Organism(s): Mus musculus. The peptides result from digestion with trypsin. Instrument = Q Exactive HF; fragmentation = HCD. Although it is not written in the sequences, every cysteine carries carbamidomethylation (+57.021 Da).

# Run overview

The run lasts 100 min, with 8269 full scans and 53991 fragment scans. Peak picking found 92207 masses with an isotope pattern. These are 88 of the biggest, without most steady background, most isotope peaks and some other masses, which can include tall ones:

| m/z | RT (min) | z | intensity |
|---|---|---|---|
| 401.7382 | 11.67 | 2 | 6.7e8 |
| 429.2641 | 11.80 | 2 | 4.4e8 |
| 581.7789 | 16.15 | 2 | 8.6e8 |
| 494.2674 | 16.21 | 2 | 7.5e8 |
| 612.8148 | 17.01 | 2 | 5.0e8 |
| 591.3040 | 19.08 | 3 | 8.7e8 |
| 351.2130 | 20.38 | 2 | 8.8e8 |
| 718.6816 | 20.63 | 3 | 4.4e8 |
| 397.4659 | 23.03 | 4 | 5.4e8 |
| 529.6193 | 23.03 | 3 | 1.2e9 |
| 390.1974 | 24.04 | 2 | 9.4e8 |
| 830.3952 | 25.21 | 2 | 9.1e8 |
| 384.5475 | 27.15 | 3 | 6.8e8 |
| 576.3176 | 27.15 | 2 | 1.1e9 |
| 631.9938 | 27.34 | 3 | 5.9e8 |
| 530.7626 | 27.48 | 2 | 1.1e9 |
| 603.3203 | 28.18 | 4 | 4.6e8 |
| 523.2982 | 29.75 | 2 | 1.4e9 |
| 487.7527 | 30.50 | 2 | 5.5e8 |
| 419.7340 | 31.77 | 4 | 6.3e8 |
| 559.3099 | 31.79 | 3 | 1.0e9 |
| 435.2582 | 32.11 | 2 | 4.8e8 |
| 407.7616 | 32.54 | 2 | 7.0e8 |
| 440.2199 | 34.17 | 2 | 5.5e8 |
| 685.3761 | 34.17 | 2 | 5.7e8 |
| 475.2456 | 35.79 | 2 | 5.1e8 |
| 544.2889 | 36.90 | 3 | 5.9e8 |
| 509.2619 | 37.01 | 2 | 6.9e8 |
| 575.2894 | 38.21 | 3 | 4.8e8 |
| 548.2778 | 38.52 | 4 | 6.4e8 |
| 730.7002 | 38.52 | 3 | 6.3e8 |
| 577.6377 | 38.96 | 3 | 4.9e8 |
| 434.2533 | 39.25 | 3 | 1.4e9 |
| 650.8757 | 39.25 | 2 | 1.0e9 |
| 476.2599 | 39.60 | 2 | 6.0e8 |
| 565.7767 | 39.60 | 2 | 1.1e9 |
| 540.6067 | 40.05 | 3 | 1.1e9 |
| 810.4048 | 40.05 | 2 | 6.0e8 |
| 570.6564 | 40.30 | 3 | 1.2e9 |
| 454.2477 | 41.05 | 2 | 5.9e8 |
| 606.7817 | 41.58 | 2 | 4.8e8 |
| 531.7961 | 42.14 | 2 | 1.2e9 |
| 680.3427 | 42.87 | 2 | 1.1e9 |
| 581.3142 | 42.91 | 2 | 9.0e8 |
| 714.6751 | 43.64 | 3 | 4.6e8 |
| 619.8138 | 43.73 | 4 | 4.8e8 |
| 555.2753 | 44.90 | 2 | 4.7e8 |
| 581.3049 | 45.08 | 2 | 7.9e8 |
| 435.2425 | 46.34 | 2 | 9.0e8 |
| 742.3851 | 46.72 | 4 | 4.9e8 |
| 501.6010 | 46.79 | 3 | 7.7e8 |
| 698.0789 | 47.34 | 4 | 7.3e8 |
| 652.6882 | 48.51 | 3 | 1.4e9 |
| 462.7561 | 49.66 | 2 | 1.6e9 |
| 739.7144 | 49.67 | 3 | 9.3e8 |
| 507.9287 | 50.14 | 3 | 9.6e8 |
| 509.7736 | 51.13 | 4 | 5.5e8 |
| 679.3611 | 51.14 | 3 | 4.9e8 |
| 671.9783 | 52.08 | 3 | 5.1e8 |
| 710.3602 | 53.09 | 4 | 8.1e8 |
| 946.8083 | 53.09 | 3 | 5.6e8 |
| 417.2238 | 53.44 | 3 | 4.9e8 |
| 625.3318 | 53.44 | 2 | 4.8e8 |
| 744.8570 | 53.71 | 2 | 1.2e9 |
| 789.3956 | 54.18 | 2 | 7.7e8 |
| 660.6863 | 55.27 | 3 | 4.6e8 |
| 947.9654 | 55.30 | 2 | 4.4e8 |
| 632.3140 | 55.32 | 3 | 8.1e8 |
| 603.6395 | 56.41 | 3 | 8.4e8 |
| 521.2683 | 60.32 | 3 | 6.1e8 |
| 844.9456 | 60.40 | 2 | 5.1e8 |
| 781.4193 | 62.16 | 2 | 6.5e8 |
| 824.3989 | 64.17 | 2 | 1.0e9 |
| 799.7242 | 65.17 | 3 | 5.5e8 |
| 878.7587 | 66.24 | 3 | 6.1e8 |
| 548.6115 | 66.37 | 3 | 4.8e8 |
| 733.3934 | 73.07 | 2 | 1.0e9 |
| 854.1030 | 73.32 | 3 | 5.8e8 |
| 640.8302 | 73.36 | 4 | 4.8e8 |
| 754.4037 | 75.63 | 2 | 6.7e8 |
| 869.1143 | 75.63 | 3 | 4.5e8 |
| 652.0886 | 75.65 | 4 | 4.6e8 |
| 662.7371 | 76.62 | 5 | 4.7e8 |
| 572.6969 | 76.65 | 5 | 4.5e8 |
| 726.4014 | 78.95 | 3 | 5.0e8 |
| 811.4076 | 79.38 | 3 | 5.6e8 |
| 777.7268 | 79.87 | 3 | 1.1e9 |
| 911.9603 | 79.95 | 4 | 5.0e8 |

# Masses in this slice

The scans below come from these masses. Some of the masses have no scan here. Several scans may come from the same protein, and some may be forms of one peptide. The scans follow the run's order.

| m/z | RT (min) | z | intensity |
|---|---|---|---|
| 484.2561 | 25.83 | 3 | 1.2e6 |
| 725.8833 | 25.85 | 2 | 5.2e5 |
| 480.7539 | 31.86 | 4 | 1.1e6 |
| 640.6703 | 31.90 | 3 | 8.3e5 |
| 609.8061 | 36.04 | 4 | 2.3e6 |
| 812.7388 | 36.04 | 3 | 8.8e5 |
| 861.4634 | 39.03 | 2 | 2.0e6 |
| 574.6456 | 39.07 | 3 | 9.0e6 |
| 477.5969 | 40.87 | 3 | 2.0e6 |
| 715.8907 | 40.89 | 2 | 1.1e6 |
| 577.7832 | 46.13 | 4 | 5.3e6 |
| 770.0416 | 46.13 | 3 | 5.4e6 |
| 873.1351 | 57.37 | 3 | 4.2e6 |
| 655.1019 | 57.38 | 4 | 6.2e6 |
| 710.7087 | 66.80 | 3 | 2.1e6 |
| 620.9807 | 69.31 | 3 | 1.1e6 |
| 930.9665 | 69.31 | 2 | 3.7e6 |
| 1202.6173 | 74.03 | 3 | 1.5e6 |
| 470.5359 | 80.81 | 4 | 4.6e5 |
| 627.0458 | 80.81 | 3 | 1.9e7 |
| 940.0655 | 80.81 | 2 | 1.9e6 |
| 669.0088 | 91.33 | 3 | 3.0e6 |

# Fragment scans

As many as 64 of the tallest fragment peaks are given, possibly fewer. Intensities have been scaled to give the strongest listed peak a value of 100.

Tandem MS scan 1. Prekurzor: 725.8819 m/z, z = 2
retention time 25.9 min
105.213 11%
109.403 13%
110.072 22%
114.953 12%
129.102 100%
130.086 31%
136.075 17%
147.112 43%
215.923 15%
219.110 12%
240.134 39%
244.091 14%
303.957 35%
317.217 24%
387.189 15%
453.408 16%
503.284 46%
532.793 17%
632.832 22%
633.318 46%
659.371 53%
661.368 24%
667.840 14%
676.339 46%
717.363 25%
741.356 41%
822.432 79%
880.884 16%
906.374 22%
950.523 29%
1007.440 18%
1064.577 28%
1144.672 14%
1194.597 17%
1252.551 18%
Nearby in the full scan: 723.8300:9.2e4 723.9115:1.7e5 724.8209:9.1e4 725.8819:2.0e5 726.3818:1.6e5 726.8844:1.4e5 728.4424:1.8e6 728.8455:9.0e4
Annotation: y1 +K 147.112; y3 +GL 317.217; y5 +GE 503.284; y7 +GV 659.371; y8 +Y 822.432; y9 +K 950.523; y10 +N 1064.577; y10(2+) 532.793; y12(2+) +AE 632.832; y13(2+) +S 676.339; b4 387.189; y1-H2O 129.102; y1-NH3 130.086; y13-NH3(2+) 667.840; b3-H2O 240.134; precursor-NH3(2+) 717.363; int. EN 244.091; immonium Y 136.075
Best candidate: VSAENKYGVGEGLK
P(correct): 99%
Source protein: Titin (Ttn, A2ASS6)

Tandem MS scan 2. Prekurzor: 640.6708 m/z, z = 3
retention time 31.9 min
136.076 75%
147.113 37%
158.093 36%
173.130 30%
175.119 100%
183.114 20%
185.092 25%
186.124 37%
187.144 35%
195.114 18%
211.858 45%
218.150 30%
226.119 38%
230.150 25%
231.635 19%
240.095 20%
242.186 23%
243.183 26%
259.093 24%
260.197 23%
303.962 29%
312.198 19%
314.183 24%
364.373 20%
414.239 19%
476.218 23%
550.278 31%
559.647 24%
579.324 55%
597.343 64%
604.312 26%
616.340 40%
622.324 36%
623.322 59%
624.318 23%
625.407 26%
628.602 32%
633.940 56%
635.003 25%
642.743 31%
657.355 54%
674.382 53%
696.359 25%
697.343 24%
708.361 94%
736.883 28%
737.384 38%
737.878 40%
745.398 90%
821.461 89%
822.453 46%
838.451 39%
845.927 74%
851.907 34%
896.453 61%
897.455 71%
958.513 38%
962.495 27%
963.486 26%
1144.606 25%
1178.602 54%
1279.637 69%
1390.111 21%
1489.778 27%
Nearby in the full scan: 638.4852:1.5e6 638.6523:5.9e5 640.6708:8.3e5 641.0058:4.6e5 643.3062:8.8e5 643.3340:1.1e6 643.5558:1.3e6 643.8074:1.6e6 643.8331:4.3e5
Annotation: y1 +R 175.119; y4 +FKE 579.324; y5 +E 708.361; y6 +I 821.461; y7 +H 958.513; y9 +GY 1178.602; y10 +T 1279.637; y12 +PI 1489.778; y12(2+) 745.398; y15(2+) +GGS 845.927; y16(2+) +T 896.453; b2 +KT 230.150; b10 962.495; b11(2+) +H 550.278; y1-NH3 158.093; y3-H2O 414.239; y12-NH3(2+) 736.883; precursor-NH3(3+) 635.003; int. SP 185.092; immonium Y 136.076; y12-NH3(2+)+i 737.384
Best candidate: KTGGSPITGYHIEFKER
P(correct): 99%
Source protein: Titin (Ttn, A2ASS6)

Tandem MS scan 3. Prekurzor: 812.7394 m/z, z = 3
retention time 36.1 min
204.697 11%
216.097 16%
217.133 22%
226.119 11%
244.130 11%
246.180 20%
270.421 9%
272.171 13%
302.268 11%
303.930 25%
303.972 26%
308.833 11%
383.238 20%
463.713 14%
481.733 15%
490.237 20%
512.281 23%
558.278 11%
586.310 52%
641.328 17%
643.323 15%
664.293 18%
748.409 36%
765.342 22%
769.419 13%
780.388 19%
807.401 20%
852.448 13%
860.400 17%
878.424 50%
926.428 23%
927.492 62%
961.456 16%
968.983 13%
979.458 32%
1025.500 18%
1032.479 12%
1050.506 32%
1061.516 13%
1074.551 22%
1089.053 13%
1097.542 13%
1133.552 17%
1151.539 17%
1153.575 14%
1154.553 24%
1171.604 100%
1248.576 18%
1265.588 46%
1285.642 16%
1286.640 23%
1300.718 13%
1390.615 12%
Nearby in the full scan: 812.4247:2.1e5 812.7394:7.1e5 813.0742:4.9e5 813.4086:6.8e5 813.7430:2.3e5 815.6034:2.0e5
Annotation: y2 +VK 246.180; y3 +H 383.238; y4 +E 512.281; y5 +E 641.328; y6 +K 769.419; y8 +GT 927.492; y9 +F 1074.551; y10 +P 1171.604; y10(2+) 586.310; y11 +N 1285.642; y11(2+) 643.323; y19(2+) 1061.516; y21(2+) +DA 1154.553; b2 +KD 244.130; b6 664.293; b7 +T 765.342; b8 +I 878.424; b9 +T 979.458; b9(2+) 490.237; b10 +A 1050.506; b11 +T 1151.539; b12 +N 1265.588; y7-H2O 852.448; b2-H2O 226.119; b8-H2O 860.400; b9-H2O 961.456; b9-NH3(2+) 481.733; b11-H2O 1133.552; b12-NH3 1248.576; int. TN 216.097; y11+i 1286.640
Best candidate: KDAGEYTITATNPFGTKEEHVK
P(correct): 99%
Source protein: Titin (Ttn, A2ASS6)

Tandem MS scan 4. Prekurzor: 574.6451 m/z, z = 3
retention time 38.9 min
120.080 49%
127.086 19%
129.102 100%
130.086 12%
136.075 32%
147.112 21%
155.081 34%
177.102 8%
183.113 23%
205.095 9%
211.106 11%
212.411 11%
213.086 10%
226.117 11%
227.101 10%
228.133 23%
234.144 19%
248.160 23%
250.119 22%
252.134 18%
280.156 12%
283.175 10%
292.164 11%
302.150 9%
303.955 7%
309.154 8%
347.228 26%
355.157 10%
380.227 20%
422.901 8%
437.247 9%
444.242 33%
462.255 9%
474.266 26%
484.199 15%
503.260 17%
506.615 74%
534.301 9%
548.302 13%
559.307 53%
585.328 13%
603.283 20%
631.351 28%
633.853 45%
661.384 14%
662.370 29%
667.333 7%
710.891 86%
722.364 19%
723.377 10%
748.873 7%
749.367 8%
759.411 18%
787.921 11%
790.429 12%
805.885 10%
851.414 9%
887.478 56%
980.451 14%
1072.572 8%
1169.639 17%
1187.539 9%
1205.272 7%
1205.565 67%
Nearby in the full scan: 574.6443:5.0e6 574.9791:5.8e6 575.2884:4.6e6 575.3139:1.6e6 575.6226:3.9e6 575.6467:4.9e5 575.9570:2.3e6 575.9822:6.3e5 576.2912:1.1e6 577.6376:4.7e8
Annotation: y1 +K 147.112; y2 +T 248.160; y3 +V 347.228; y5 +SN 548.302; y6 +I 661.384; y7 +E 790.429; y8 +P 887.478; y8(2+) 444.242; y11 +PGK 1169.639; y11(2+) 585.328; y12(2+) +P 633.853; y13(2+) +G 662.370; y14(2+) +P 710.891; y14(3+) 474.266; y15(2+) +P 759.411; y15(3+) 506.615; y16(2+) +G 787.921; b2 +FG 205.095; b3 +P 302.150; y1-H2O 129.102; y1-NH3 130.086; a2 177.102; int. GPP 252.134; int. PGK 283.175; int. GPPG 309.154; int. PPGK 380.227; int. PPGPPG 503.260; int. PGPPGK 534.301; immonium F 120.080
Best candidate: FGPPGPPGKPEISNVTK
P(correct): 99%
Source protein: Titin (Ttn, A2ASS6)
Probable co-eluting peptide: LNYKPQEEYPDLSK [z=3] - b2 228.133; y2 234.144; y4 462.255; y5 559.307; y6 722.364; y7 851.414; y8 980.451; y10 1205.565

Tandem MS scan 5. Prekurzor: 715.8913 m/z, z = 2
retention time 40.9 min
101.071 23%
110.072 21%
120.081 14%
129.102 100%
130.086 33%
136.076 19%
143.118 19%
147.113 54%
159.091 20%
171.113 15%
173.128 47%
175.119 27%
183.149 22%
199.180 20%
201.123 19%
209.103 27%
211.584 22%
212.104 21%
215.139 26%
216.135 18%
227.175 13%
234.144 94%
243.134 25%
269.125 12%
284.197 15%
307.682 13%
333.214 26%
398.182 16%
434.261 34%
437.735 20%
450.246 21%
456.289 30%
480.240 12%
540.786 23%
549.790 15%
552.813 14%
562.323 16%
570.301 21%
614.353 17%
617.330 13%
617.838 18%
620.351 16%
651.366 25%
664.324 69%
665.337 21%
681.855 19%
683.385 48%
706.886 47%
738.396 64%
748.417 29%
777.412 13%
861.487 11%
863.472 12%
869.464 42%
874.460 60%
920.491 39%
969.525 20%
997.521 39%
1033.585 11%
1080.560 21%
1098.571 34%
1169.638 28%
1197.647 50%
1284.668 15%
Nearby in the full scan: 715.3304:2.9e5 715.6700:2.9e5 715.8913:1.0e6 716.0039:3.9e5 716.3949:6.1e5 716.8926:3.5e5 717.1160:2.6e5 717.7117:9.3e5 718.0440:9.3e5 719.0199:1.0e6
Annotation: y1 +K 147.113; y2 +S 234.144; y3 +V 333.214; y4 +T 434.261; y5 +Q 562.323; y7 +LW 861.487; y11(2+) 651.366; b5 570.301; b6 +L 683.385; b7 +W 869.464; b8 +Q 997.521; b9 +T 1098.571; b9(2+) 549.790; b10 +V 1197.647; b11 +S 1284.668; y1-H2O 129.102; y1-NH3 130.086; y2-H2O 216.135; b2-NH3 269.125; b9-H2O 1080.560; b9-H2O(2+) 540.786; a8 969.525; a10 1169.638; precursor-H2O(2+) 706.886; int. GIL 284.197; immonium Q 101.071; immonium W 159.091
Best candidate: ERNGILWQTVSK
P(correct): 99%
Source protein: Titin (Ttn, A2ASS6)

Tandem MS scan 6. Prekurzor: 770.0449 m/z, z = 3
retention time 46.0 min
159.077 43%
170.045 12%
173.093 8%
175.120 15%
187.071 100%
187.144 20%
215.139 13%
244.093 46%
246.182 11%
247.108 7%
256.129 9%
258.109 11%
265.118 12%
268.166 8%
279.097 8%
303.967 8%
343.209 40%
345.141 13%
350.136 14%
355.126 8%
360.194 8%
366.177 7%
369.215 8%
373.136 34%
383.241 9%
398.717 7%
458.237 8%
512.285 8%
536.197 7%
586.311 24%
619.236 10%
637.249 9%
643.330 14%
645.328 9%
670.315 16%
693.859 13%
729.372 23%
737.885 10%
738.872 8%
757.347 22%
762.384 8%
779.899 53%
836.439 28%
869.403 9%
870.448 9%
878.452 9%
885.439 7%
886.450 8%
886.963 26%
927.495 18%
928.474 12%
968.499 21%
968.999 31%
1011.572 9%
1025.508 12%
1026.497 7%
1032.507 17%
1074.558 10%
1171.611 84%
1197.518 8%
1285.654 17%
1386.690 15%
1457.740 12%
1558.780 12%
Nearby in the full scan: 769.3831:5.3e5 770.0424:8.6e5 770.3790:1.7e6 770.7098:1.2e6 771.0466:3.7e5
Relative to scan 3, this peptide measures about 128.08 Da lighter. Shared peaks include that scan's y3, y4, y8, y9, y10, y10(2+), y11 and y11(2+). Moved by the same mass: scan 3's b6 to 536.197 (b5 here), b7 to 637.249 (b6 here).
Annotation: y2 +VK 246.182; y3 +H 383.241; y4 +E 512.285; y8 927.495; y9 +F 1074.558; y10 +P 1171.611; y10(2+) 586.311; y11 +N 1285.654; y11(2+) 643.330; y12 +T 1386.690; y12(2+) 693.859; y13 +A 1457.740; y13(2+) 729.372; y14 +T 1558.780; y14(2+) 779.899; y15(2+) +I 836.439; y16(2+) +T 886.963; y17(2+) +Y 968.499; b2 +DA 187.071; b3 +G 244.093; b4 +E 373.136; b5 +Y 536.197; b6 +T 637.249; y16-NH3(2+) 878.452; b4-H2O 355.126; b6-H2O 619.236; a2 159.077; a4 345.141; int. TA 173.093; int. TI-CO 187.144; int. TI 215.139; int. YT-H2O 247.108; int. AGE 258.109; int. YT 265.118; int. GEY 350.136; int. EHV 366.177; y17(2+)+i 968.999
Best candidate: DAGEYTITATNPFGTKEEHVK
P(correct): 99%
Source protein: Titin (Ttn, A2ASS6)
Probable co-eluting peptide: YDLDFKSPDDPAR [z=2] - y1 175.120; b2 279.097; y3 343.209; y4 458.237; y6 670.315; y7 757.347; b7 869.403; y8 885.439; y9 1032.507

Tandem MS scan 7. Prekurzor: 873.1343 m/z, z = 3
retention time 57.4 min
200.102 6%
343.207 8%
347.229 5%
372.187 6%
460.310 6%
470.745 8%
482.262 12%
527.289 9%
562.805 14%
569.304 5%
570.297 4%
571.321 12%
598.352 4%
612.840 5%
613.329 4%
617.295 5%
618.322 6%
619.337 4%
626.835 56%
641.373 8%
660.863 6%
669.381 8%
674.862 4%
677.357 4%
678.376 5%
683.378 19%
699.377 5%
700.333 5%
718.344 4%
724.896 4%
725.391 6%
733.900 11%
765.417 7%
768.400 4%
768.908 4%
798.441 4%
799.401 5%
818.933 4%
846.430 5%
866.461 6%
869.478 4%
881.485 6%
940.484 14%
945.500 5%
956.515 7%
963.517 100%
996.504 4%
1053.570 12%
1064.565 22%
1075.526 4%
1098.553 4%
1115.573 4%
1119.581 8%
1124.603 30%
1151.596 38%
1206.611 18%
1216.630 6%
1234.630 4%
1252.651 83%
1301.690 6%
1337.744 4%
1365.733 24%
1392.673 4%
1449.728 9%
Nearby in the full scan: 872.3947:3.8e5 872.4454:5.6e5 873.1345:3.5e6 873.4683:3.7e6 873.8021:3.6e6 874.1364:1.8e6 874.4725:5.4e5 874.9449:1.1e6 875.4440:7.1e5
Annotation: y3 +TVK 347.229; y4 +L 460.310; y7 +SSM 765.417; y8 +T 866.461; y9 +P 963.517; y9(2+) 482.262; y10 +T 1064.565; y11 +S 1151.596; b4 372.187; b6 +IR 641.373; b9 +PSD 940.484; b9(2+) 470.745; b10 +I 1053.570; b10(2+) 527.289; b11 +A 1124.603; b11(2+) 562.805; b12 +Q 1252.651; b12(2+) 626.835; b13 +I 1365.733; b13(2+) 683.378; b14(2+) +T 733.900; y9-H2O 945.500; b12-NH3(2+) 618.322; b13-NH3(2+) 674.862; b14-H2O(2+) 724.896; b14-NH3(2+) 725.391; b15-NH3(2+) 768.908; b16-H2O(2+) 818.933; a13 1337.744; int. AQ 200.102; int. PTSSML 617.295
Best candidate: AGKDIRPSDIAQITSTPTSSMLTVK
P(correct): 99%
Source protein: Titin (Ttn, A2ASS6)

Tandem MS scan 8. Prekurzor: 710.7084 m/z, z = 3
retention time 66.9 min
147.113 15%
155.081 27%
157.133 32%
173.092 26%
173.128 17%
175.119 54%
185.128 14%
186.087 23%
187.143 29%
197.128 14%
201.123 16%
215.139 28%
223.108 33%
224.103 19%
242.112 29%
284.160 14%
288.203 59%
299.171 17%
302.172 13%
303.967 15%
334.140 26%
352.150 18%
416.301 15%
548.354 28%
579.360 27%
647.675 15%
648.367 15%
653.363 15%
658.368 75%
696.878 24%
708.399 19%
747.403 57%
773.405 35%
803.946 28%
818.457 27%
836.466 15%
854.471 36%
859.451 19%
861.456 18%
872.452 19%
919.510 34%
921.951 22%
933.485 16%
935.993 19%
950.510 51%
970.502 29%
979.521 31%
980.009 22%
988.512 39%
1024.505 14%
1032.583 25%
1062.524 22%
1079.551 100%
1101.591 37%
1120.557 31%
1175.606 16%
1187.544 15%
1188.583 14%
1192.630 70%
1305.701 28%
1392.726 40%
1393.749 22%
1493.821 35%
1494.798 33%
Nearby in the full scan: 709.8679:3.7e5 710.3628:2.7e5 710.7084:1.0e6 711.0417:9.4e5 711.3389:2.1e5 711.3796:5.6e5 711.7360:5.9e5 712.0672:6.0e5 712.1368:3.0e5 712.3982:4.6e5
Annotation: y1 +R 175.119; y2 +I 288.203; y3 +K 416.301; y4 +Y 579.360; y5 +E 708.399; y6 +Q 836.466; y7 +N 950.510; y8 +E 1079.551; y9 +I 1192.630; y10 +L 1305.701; y10(2+) 653.363; y11 +S 1392.726; y11(2+) 696.878; y12 +T 1493.821; y12(2+) 747.403; y13(2+) +I 803.946; y14(2+) +T 854.471; y15(2+) +Y 935.993; y16(2+) +S 979.521; b2 +AT 173.092; b16(2+) 921.951; y6-H2O 818.457; y7-NH3 933.485; y8-NH3 1062.524; y9-NH3 1175.606; y16-H2O(2+) 970.502; b2-H2O 155.081; b3-H2O 242.112; int. SL-CO 173.128; int. TI-CO 187.143; int. TI-H2O 197.128; int. SL 201.123; int. TI 215.139; int. ITS-H2O 284.160; int. ITS 302.172; int. TSY-H2O 334.140; int. TSY 352.150
Best candidate: ATSYTITSLIENQEYKIR
P(correct): 99%
Source protein: Titin (Ttn, A2ASS6)

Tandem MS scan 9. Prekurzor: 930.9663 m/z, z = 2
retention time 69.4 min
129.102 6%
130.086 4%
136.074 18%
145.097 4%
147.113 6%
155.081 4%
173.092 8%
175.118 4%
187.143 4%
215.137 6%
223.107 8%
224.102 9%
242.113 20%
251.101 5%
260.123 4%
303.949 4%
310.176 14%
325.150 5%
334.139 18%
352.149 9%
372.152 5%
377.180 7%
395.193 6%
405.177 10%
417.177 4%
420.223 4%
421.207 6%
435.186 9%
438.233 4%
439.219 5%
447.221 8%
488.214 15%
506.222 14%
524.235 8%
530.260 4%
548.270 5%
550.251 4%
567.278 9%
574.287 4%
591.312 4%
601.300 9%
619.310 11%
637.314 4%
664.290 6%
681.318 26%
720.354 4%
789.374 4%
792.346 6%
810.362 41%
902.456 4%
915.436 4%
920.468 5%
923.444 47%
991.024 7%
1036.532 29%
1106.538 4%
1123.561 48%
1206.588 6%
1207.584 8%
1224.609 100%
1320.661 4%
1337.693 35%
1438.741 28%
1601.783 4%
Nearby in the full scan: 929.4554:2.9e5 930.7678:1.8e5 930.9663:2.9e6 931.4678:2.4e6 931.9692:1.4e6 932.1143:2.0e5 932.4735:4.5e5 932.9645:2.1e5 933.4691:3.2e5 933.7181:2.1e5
Against scan 8, this peptide measures about 269.19 Da lighter. Recurring here: scan 8's b2. Moved by the same mass: that scan's y3 to 147.113 (y1 here), y4 to 310.176 (y2 here), y5 to 439.219 (y3 here), y6 to 567.278 (y4 here), y7 to 681.318 (y5 here).
Annotation: y1 +K 147.113; y2 +Y 310.176; y3 +E 439.219; y4 +Q 567.278; y5 +N 681.318; y6 +E 810.362; y7 +I 923.444; y8 +L 1036.532; y9 +S 1123.561; y10 +T 1224.609; y11 +I 1337.693; y12 +T 1438.741; b2 +AT 173.092; b3 +S 260.123; b5 +YT 524.235; b6 +I 637.314; y1-H2O 129.102; y1-NH3 130.086; y3-H2O 421.207; y4-NH3 550.251; y5-NH3 664.290; y6-H2O 792.346; y9-NH3 1106.538; y10-H2O 1206.588; y10-NH3 1207.584; y11-NH3 1320.661; b2-H2O 155.081; b3-H2O 242.113; b4-H2O 405.177; b5-H2O 506.222; b6-H2O 619.310; b7-H2O 720.354; b9-H2O 920.468; a2 145.097; int. TI-CO 187.143; int. TI 215.137; int. SY-CO 223.107; int. SY 251.101; int. TSY-H2O 334.139; int. TSY 352.149; int. ENQ 372.152; immonium Y 136.074
Best candidate: ATSYTITSLIENQEYK
P(correct): 99%
Source protein: Titin (Ttn, A2ASS6)

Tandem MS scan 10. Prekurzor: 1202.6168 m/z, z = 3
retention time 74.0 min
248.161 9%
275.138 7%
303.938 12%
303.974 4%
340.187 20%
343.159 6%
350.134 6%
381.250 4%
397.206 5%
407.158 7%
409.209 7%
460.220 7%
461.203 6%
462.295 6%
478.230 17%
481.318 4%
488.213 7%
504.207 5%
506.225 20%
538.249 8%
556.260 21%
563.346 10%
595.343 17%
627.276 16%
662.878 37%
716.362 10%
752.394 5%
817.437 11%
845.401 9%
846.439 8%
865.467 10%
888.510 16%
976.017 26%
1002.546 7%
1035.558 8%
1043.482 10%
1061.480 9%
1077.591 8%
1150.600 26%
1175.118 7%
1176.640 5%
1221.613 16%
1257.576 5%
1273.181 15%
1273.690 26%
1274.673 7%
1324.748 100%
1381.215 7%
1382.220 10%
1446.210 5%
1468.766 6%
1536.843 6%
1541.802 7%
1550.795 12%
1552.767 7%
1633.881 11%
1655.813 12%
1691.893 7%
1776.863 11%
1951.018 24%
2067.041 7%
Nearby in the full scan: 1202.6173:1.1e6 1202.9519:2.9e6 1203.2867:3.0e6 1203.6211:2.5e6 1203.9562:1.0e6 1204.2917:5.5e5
Annotation: y2 +TK 248.161; y4 +TI 462.295; y5 +T 563.346; y8 +PEV 888.510; y9 +N 1002.546; y12 +PPK 1324.748; y12(2+) 662.878; y14 +PD 1536.843; y15 +P 1633.881; y15(2+) 817.437; y18 +PYG 1951.018; y18(2+) 976.017; y22(2+) 1175.118; y24(2+) +PV 1273.181; y26(2+) +SE 1381.215; y29(2+) +PLE 1550.795; b5 506.225; b7 +PL 716.362; b8 +E 845.401; b10 +SE 1061.480; b16 1655.813; y29-H2O(2+) 1541.802; b5-H2O 488.213; b10-H2O 1043.482; a5 478.230; int. EPL 340.187; int. GVGE 343.159; int. PVLA 381.250; int. GEPL 397.206; int. PLESE 556.260; int. PVLAVD 595.343; int. PYGPPD 627.276; y24(2+)+i 1273.690
Best candidate: YGVGEPLESEPVLAVDPYGPPDPPKNPEVTTITK
P(correct): 90%
Source protein: Titin (Ttn, A2ASS6)

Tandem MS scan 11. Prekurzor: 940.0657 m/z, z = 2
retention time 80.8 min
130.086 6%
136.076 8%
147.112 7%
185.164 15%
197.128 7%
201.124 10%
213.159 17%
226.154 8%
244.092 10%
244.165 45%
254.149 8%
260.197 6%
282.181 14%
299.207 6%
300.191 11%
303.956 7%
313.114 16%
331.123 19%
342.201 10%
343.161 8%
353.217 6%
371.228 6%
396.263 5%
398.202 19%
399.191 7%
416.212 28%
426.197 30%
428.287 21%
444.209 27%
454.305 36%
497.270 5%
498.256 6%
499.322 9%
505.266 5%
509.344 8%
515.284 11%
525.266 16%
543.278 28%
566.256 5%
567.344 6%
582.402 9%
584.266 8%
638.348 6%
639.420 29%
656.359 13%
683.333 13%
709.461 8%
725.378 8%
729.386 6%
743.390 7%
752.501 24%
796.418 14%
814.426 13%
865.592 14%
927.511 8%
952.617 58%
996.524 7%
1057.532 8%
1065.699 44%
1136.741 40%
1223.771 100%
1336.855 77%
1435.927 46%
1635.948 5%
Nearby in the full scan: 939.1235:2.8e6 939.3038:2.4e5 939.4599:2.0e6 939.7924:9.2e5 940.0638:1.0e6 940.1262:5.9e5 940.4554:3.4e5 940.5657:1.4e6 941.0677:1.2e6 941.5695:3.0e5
Annotation: y1 +K 147.112; y2 +P 244.165; y4 +PL 454.305; y5 +K 582.402; y6 +G 639.420; y7 +L 752.501; y8 +I 865.592; y9 +S 952.617; y10 +I 1065.699; y11 +A 1136.741; y12 +S 1223.771; y13 +L 1336.855; y14 +V 1435.927; b3 +AGD 244.092; b4 +S 331.123; b5 +I 444.209; b6 +V 543.278; b7 +L 656.359; b8 +S 743.390; b9 +A 814.426; b10 +I 927.511; b17 1635.948; y1-NH3 130.086; y2-H2O 226.154; y14-H2O(2+) 709.461; b4-H2O 313.114; b5-H2O 426.197; b6-H2O 525.266; b7-H2O 638.348; b8-H2O 725.378; b9-H2O 796.418; b11-H2O 996.524; a5 416.212; a6 515.284; int. IV-CO 185.164; int. SI 201.124; int. IV 213.159; int. SIV-H2O 282.181; int. LGK 299.207; int. SIV 300.191; int. VLSA 371.228
Best candidate: AGDSIVLSAISILGKPLPK
P(correct): 99%
Source protein: Titin (Ttn, A2ASS6)

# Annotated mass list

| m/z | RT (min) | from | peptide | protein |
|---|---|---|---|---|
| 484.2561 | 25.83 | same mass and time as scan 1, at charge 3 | VSAENKYGVGEGLK | Ttn |
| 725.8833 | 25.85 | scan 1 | VSAENKYGVGEGLK | Ttn |
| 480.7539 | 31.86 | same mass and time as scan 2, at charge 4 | KTGGSPITGYHIEFKER | Ttn |
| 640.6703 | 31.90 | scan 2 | KTGGSPITGYHIEFKER | Ttn |
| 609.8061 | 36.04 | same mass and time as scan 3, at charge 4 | KDAGEYTITATNPFGTKEEHVK | Ttn |
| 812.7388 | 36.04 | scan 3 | KDAGEYTITATNPFGTKEEHVK | Ttn |
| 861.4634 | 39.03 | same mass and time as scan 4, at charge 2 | FGPPGPPGKPEISNVTK | Ttn |
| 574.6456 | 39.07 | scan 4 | FGPPGPPGKPEISNVTK | Ttn |
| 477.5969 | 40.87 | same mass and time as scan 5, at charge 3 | ERNGILWQTVSK | Ttn |
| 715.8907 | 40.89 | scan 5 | ERNGILWQTVSK | Ttn |
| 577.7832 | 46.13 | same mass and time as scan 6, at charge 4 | DAGEYTITATNPFGTKEEHVK | Ttn |
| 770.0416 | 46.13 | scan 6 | DAGEYTITATNPFGTKEEHVK | Ttn |
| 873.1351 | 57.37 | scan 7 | AGKDIRPSDIAQITSTPTSSMLTVK | Ttn |
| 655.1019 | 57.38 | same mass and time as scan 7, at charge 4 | AGKDIRPSDIAQITSTPTSSMLTVK | Ttn |
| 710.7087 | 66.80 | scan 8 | ATSYTITSLIENQEYKIR | Ttn |
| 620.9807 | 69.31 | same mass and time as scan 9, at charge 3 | ATSYTITSLIENQEYK | Ttn |
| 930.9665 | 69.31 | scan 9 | ATSYTITSLIENQEYK | Ttn |
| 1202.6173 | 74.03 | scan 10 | YGVGEPLESEPVLAVDPYGPPDPPKNPEVTTITK | Ttn |
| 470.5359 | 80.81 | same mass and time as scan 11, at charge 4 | AGDSIVLSAISILGKPLPK | Ttn |
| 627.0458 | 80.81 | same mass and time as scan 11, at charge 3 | AGDSIVLSAISILGKPLPK | Ttn |
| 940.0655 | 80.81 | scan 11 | AGDSIVLSAISILGKPLPK | Ttn |
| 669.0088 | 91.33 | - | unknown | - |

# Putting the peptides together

- Scans 1, 2, 3, 4, 5, 6, 7, 8, 9, 10 and 11: 11 peptides of Titin (Ttn, A2ASS6). These scans cover residues 21939-21952, 21990-22006, 22181-22199, 22205-22229, 22234-22255, 22358-22374, 23088-23099, 23424-23457 and 23602-23619 of its 35213 residues.